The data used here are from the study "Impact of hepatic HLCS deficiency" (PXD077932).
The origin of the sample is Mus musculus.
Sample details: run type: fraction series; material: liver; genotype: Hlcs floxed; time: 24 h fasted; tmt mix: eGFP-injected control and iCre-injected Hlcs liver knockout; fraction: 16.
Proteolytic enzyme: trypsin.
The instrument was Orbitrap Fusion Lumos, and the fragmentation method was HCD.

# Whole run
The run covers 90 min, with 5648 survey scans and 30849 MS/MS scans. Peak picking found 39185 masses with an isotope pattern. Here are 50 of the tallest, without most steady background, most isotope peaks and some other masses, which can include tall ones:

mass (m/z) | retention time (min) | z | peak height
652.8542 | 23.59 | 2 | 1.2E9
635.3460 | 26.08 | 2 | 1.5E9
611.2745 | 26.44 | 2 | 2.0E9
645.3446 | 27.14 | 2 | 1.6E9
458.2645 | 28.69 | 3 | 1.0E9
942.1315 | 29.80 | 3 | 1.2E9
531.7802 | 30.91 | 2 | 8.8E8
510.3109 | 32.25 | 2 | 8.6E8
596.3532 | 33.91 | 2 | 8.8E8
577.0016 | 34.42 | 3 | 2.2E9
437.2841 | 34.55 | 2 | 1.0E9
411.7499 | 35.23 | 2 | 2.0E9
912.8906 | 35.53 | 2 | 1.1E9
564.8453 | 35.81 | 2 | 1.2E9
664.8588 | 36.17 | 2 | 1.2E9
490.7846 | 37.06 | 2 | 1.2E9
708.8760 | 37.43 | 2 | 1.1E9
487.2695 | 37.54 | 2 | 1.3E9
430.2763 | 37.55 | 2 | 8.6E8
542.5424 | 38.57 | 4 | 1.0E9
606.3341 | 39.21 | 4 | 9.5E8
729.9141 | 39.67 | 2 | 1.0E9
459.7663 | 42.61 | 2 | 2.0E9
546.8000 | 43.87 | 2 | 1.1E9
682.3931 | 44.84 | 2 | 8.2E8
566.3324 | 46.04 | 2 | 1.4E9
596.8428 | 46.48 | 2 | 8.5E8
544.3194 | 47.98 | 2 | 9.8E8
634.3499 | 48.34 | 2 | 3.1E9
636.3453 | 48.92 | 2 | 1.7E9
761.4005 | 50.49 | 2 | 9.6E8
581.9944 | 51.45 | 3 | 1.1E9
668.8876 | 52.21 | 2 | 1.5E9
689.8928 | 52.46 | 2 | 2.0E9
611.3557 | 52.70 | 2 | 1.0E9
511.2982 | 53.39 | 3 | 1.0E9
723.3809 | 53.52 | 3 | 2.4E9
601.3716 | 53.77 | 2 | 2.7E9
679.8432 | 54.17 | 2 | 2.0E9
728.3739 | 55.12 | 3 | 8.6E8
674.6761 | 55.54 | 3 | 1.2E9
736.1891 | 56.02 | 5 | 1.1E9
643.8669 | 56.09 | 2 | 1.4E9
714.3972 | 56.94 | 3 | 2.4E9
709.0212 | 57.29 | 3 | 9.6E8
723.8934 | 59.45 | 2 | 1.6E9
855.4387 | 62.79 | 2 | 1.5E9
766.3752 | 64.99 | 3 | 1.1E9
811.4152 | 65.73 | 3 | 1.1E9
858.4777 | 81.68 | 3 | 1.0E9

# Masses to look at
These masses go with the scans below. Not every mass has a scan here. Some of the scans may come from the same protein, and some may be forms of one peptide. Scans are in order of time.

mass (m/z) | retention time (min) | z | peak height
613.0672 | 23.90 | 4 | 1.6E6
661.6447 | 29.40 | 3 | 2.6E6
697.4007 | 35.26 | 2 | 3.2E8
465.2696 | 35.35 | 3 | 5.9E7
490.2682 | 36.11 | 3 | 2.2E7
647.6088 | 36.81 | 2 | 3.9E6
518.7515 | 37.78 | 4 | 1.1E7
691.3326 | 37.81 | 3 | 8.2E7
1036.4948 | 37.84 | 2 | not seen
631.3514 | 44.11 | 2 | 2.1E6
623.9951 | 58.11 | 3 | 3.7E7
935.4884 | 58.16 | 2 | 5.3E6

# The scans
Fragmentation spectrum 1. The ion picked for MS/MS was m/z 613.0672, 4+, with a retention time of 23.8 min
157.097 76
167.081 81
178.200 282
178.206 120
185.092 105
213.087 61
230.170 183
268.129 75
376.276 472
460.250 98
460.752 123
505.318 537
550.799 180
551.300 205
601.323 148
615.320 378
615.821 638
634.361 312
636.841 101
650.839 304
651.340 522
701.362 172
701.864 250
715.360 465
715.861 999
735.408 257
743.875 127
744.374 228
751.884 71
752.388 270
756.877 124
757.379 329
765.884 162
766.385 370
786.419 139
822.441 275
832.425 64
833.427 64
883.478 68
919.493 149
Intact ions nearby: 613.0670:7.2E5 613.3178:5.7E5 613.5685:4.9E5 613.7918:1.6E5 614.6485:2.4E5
ID: (tmt)-KREQEAEEAETPSTEEK(tmt) (60%); alternatively K(tmt)REQEAEEAETPSTEEK(tmt) (40%)
The fragments leave the site open.
From: m7GpppX diphosphatase (Dcps, Q9DAR7)
Peak labels under the best match: 157.10 (internal PS-CO) | 167.08 (internal PS-H2O) | 185.09 (internal PS) | 230.17 (whole tag) | 376.28 (y1) | 460.25 (y6++) | 505.32 (y2) | 550.80 (b7++) | 551.30 (b7++ isotope) | 615.32 (b8++) | 634.36 (y3) | 650.84 (b9++) | 715.36 (b10++) | 735.41 (y4) | 756.88 (b11-H2O++) | 765.88 (b11++) | 822.44 (y5) | 883.48 (b5-NH3) | 919.49 (y6)

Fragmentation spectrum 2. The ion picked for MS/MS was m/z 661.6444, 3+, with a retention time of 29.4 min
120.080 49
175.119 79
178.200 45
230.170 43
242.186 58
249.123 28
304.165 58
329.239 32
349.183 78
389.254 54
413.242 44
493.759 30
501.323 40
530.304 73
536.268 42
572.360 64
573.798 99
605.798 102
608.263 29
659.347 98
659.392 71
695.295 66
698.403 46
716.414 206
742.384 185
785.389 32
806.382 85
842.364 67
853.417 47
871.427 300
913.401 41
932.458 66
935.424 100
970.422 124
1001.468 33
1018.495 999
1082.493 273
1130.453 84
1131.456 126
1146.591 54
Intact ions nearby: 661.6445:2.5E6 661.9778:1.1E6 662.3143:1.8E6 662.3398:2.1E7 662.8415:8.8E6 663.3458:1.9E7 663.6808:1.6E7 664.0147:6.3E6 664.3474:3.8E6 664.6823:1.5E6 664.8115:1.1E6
ID: (tmt)-VTAASGHC(cam)GAFSGSDSSR (99%)
From: Constitutive coactivator of PPAR-gamma-like protein 1 (FAM120A, Q6A0A9)
Peak labels: 120.08 (imm F) | 175.12 (y1) | 230.17 (whole tag) | 329.24 (b1) | 349.18 (y3) | 501.32 (b3) | 572.36 (b4) | 608.26 (y6) | 659.39 (b5) | 695.30 (y7) | 698.40 (b6-H2O) | 716.41 (b6) | 842.36 (y8) | 913.40 (y9) | 970.42 (y10) | 1130.45 (y11)

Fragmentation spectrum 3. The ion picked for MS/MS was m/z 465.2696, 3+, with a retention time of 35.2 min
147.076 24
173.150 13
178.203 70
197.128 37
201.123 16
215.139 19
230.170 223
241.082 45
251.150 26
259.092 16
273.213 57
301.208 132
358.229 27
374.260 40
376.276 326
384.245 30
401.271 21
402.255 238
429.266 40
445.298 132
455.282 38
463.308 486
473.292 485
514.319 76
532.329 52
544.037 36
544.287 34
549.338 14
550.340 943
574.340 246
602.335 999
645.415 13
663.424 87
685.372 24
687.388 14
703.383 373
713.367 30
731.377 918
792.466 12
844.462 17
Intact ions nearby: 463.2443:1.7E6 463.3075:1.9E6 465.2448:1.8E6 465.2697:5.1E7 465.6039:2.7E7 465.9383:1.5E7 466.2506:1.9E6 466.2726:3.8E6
ID: (tmt)-ATAEEISSK(tmt) (99%)
From: 2,4-dienoyl-CoA reductase [(3E)-enoyl-CoA-producing], mitochondrial (Decr1, Q9CQ62)
Peak labels: 201.12 (internal IS) | 230.17 (whole tag) | 241.08 (internal EE-H2O) | 259.09 (internal EE) | 273.21 (a1) | 301.21 (b1) | 374.26 (a2) | 376.28 (y1) | 384.25 (b2-H2O) | 402.26 (b2) | 445.30 (a3) | 455.28 (b3-H2O) | 463.31 (y2) | 473.29 (b3) | 532.33 (y3-H2O) | 550.34 (y3) | 574.34 (a4) | 602.34 (b4) | 645.42 (y4-H2O) | 663.42 (y4) | 703.38 (a5) | 713.37 (b5-H2O) | 731.38 (b5) | 792.47 (y5) | 844.46 (b6)

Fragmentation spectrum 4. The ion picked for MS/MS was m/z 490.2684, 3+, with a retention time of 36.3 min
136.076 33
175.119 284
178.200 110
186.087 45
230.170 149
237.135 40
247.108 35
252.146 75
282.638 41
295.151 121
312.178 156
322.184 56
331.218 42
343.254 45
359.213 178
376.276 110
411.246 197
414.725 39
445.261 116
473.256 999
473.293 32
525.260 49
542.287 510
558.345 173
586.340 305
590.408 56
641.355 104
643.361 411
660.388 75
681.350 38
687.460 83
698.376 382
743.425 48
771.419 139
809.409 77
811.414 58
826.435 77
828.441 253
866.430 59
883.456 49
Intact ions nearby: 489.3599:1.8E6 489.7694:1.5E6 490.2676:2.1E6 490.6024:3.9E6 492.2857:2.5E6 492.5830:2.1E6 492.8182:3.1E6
ID: (tmt)-ENLGQGVMVHR (99%)
From: Epoxide hydrolase 1 (Ephx1, Q9D379)
Peak labels: 175.12 (y1) | 186.09 (internal GQ) | 230.17 (whole tag) | 237.14 (internal VH) | 295.15 (y2-NH3) | 312.18 (y2) | 331.22 (a1) | 359.21 (b1) | 411.25 (y3) | 445.26 (a2) | 473.26 (b2) | 525.26 (y4-NH3) | 542.29 (y4) | 558.35 (a3) | 586.34 (b3) | 641.36 (y5) | 643.36 (b4) | 681.35 (y6-NH3) | 698.38 (y6) | 743.43 (a5) | 771.42 (b5) | 809.41 (y7-NH3) | 811.41 (b6-NH3) | 826.44 (y7) | 828.44 (b6) | 866.43 (y8-NH3) | 883.46 (y8)

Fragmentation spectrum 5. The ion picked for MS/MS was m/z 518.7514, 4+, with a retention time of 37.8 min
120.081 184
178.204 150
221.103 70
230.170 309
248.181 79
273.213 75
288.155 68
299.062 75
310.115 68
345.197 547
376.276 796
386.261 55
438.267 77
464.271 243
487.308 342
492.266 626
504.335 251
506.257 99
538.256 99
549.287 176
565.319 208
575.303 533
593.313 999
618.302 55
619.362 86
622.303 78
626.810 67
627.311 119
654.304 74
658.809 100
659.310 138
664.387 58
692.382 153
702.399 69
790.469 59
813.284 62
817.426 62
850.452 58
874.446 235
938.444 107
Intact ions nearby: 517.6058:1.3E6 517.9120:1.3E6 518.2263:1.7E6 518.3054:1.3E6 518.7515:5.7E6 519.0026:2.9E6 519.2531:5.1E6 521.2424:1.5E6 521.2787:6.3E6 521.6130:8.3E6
ID: (tmt)-DFTVSAM(ox)HGDM(ox)DQK(tmt) (99%)
From: Eukaryotic initiation factor 4A-I (Eif4a1, P60843)
Peak labels: 120.08 (imm F) | 230.17 (whole tag) | 288.16 (internal TVS) | 310.12 (internal HGD) | 345.20 (b1) | 376.28 (y1) | 464.27 (a2) | 487.31 (y2-NH3) | 492.27 (b2) | 504.34 (y2) | 506.26 (y7-CH4SO++) | 538.26 (y7++) | 565.32 (a3) | 575.30 (b3-H2O) | 593.31 (b3) | 619.36 (y3) | 664.39 (a4) | 692.38 (b4) | 702.40 (y4-CH4SO) | 817.43 (y5-CH4SO) | 850.45 (b6) | 874.45 (y6-CH4SO) | 938.44 (y6)

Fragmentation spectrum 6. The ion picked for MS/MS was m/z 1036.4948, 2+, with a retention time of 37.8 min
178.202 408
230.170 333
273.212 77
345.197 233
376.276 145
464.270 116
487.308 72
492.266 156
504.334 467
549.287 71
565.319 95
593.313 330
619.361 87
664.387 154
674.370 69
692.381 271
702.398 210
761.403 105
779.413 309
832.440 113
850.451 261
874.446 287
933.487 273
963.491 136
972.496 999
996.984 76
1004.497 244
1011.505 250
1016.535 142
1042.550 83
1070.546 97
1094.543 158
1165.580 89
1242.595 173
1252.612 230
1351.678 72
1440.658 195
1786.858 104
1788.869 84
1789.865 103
Same neutral mass as scan 5, in a different charge state and at about the same time. Shared peaks include that scan's b1, b2, b3, b4, b6, y1, y2 and y3.
ID: (tmt)-DFTVSAM(ox)HGDM(ox)DQK(tmt) (99%)
From: Eukaryotic initiation factor 4A-I (Eif4a1, P60843)
Peak labels: 230.17 (whole tag) | 345.20 (b1) | 376.28 (y1) | 464.27 (a2) | 487.31 (y2-NH3) | 492.27 (b2) | 504.33 (y2) | 565.32 (a3) | 593.31 (b3) | 619.36 (y3) | 664.39 (a4) | 674.37 (b4-H2O) | 692.38 (b4) | 702.40 (y4-CH4SO) | 761.40 (b5-H2O) | 779.41 (b5) | 832.44 (b6-H2O) | 850.45 (b6) | 874.45 (y6-CH4SO) | 933.49 (b7-CH4SO) | 1004.50 (precursor-CH4SO++) | 1011.51 (y7-CH4SO) | 1070.55 (b8-CH4SO) | 1242.60 (b10-CH4SO)

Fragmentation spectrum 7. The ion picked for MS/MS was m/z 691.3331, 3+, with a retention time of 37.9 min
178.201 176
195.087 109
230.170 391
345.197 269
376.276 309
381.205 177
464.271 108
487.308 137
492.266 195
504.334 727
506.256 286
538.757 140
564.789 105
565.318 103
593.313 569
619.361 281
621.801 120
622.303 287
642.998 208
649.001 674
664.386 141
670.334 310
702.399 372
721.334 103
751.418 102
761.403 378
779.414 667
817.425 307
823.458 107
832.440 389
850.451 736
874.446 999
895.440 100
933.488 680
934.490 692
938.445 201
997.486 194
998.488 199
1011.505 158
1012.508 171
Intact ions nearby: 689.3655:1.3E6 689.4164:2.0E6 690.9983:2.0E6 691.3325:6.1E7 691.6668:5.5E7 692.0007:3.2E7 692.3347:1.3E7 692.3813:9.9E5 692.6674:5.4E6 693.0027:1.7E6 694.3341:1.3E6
The same neutral mass as scan 5, in a different charge state and at about the same time. Shared peaks include that scan's b1, b2, b3, b6, y1, y2, y3 and y6.
ID: (tmt)-DFTVSAM(ox)HGDM(ox)DQK(tmt) (99%)
From: Eukaryotic initiation factor 4A-I (Eif4a1, P60843)
Peak labels: 195.09 (internal HG) | 230.17 (whole tag) | 345.20 (b1) | 376.28 (y1) | 464.27 (a2) | 487.31 (y2-NH3) | 492.27 (b2) | 504.33 (y2) | 565.32 (a3) | 593.31 (b3) | 619.36 (y3) | 702.40 (y4-CH4SO) | 751.42 (a5) | 761.40 (b5-H2O) | 779.41 (b5) | 817.43 (y5-CH4SO) | 832.44 (b6-H2O) | 850.45 (b6) | 874.45 (y6-CH4SO) | 933.49 (b7-CH4SO) | 934.49 (b7-CH4SO isotope) | 938.45 (y6) | 997.49 (b7) | 998.49 (b7 isotope) | 1011.51 (y7-CH4SO) | 1012.51 (y7-CH4SO isotope)

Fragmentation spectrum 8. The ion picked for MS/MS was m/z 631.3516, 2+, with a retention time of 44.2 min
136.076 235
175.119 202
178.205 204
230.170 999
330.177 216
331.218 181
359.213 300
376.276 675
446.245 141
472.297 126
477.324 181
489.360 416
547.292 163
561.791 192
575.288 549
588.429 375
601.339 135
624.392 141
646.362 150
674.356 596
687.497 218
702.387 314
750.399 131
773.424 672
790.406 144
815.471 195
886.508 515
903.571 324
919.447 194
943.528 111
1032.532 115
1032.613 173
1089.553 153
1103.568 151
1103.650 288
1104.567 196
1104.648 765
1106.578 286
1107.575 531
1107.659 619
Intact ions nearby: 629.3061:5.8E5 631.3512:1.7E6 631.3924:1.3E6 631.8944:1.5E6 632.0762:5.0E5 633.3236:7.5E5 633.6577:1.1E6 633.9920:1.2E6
ID: (tmt)-LEETIAGSGR (99%)
From: V-set and immunoglobulin domain containing 4 (Vsig4, F6TUL9)
Peak labels: 175.12 (y1) | 230.17 (whole tag) | 472.30 (b2) | 601.34 (b3) | 702.39 (b4) | 790.41 (y8) | 815.47 (b5) | 886.51 (b6) | 919.45 (y9) | 943.53 (b7)

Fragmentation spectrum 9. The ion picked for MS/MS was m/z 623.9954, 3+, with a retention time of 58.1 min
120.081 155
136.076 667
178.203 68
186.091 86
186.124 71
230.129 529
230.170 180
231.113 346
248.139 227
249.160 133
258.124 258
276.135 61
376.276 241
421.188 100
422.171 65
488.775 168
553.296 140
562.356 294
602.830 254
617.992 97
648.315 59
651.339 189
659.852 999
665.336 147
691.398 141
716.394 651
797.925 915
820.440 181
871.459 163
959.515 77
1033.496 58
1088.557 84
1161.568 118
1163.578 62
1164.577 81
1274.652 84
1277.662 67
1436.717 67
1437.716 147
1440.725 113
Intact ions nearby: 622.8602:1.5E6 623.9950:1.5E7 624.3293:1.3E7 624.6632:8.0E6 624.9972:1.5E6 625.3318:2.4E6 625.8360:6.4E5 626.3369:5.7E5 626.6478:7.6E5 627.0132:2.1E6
ID: QFYINVEREEWK(tmt) (99%)
From: Eukaryotic initiation factor 4A-I (Eif4a1, P60843) (or a close relative)
Peak labels: 120.08 (imm F) | 136.08 (imm Y) | 230.17 (whole tag) | 248.14 (a2) | 258.12 (b2-H2O) | 276.14 (b2) | 376.28 (y1) | 421.19 (b3-H2O) | 422.17 (b3-NH3) | 488.78 (y5++) | 553.30 (y6++) | 562.36 (y2) | 602.83 (y7++) | 617.99 (precursor-H2O+++) | 648.32 (b5-H2O) | 651.34 (y8-NH3++) | 659.85 (y8++) | 691.40 (y3) | 716.39 (y9++) | 797.93 (y10++) | 820.44 (y4) | 871.46 (y11++) | 959.52 (y5-NH3) | 1088.56 (y6-NH3) | 1161.57 (b9-H2O)

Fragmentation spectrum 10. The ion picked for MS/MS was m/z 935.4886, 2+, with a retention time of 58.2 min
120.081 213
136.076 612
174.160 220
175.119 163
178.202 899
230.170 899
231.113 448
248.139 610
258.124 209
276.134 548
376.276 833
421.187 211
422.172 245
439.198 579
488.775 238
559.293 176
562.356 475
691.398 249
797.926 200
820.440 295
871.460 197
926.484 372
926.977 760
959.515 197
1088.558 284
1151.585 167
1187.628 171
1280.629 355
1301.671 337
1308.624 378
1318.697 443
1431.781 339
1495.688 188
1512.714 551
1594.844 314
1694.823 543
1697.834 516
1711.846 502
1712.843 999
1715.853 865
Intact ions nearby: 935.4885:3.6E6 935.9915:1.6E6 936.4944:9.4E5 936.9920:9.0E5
Same neutral mass as scan 9, in a different charge state and at about the same time. Shared peaks include scan 9's b2, y1, y2, y3, y4, y10++ and y11++.
ID: QFYINVEREEWK(tmt) (99%)
From: Eukaryotic initiation factor 4A-I (Eif4a1, P60843) (or a close relative)
Peak labels: 120.08 (imm F) | 136.08 (imm Y) | 230.17 (whole tag) | 248.14 (a2) | 258.12 (b2-H2O) | 276.13 (b2) | 376.28 (y1) | 421.19 (b3-H2O) | 422.17 (b3-NH3) | 439.20 (b3) | 562.36 (y2) | 691.40 (y3) | 797.93 (y10++) | 820.44 (y4) | 871.46 (y11++) | 926.48 (precursor-H2O++) | 926.98 (precursor-NH3++) | 959.52 (y5-NH3) | 1088.56 (y6-NH3) | 1187.63 (y7-NH3) | 1280.63 (a10) | 1301.67 (y8-NH3) | 1308.62 (b10) | 1318.70 (y8) | 1431.78 (y9) | 1594.84 (y10)

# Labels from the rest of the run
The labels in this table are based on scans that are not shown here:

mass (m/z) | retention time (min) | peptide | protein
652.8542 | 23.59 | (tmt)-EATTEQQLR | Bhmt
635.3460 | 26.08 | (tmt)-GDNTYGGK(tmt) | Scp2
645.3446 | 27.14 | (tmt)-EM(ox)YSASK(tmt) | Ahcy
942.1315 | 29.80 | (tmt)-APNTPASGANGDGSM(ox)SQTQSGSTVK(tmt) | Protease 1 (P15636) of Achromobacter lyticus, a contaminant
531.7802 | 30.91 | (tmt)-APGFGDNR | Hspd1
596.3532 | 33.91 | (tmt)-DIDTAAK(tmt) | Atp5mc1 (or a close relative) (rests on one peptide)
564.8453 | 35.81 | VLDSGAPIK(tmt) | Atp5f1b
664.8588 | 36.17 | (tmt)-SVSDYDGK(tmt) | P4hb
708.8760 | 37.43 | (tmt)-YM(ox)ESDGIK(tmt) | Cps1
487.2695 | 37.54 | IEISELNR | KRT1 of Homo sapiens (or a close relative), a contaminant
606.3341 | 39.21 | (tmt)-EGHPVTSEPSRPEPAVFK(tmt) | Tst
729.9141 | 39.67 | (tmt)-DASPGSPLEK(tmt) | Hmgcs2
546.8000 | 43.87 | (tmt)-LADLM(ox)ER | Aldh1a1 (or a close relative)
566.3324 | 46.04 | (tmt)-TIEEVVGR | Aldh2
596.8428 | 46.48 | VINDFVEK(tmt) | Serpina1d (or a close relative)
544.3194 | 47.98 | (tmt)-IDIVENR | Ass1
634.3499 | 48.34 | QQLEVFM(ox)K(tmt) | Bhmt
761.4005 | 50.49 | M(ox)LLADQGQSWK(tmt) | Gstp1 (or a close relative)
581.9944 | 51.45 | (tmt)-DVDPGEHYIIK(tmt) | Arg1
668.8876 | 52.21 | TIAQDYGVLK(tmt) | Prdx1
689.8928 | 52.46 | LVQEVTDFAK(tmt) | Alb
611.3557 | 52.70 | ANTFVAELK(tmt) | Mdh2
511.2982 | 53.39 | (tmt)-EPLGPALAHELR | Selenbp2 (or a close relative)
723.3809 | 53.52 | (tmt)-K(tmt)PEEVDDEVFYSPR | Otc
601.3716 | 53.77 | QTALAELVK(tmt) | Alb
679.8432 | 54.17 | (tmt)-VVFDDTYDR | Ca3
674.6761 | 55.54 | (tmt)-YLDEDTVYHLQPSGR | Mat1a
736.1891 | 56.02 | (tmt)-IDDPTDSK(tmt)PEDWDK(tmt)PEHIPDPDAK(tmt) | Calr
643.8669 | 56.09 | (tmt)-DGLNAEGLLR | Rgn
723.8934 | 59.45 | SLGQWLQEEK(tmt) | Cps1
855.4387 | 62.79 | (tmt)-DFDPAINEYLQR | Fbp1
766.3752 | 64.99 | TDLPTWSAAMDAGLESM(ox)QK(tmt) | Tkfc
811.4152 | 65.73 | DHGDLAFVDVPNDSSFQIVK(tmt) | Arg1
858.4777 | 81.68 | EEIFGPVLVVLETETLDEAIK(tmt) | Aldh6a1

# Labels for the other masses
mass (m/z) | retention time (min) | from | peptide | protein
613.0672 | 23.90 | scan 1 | (tmt)-KREQEAEEAETPSTEEK(tmt) (site uncertain) | Dcps
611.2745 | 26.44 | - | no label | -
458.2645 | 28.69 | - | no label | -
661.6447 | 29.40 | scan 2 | (tmt)-VTAASGHC(cam)GAFSGSDSSR | FAM120A
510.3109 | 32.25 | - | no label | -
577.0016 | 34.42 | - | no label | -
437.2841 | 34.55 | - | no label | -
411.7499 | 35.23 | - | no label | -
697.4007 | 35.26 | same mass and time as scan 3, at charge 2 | (tmt)-ATAEEISSK(tmt) | Decr1
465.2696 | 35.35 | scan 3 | (tmt)-ATAEEISSK(tmt) | Decr1
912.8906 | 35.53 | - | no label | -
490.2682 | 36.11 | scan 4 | (tmt)-ENLGQGVMVHR | Ephx1
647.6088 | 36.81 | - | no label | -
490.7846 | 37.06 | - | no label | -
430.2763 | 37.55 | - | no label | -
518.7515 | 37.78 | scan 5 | (tmt)-DFTVSAM(ox)HGDM(ox)DQK(tmt) | Eif4a1
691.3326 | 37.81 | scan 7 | (tmt)-DFTVSAM(ox)HGDM(ox)DQK(tmt) | Eif4a1
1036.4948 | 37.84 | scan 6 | (tmt)-DFTVSAM(ox)HGDM(ox)DQK(tmt) | Eif4a1
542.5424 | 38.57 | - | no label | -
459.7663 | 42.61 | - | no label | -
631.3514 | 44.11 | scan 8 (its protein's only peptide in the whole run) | (tmt)-LEETIAGSGR | Vsig4 (rests on one peptide)
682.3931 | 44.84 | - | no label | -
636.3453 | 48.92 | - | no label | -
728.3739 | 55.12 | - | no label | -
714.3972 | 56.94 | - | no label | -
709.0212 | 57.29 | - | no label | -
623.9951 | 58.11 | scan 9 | QFYINVEREEWK(tmt) | Eif4a1 (or a close relative)
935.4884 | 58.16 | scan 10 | QFYINVEREEWK(tmt) | Eif4a1 (or a close relative)

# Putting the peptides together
- Scans 5, 6, 7, 9 and 10: 2 peptides of Eukaryotic initiation factor 4A-I (Eif4a1, P60843). These scans cover residues 248-259 and 296-309 of its 406 residues. 1 of the peptides could also come from a close relative.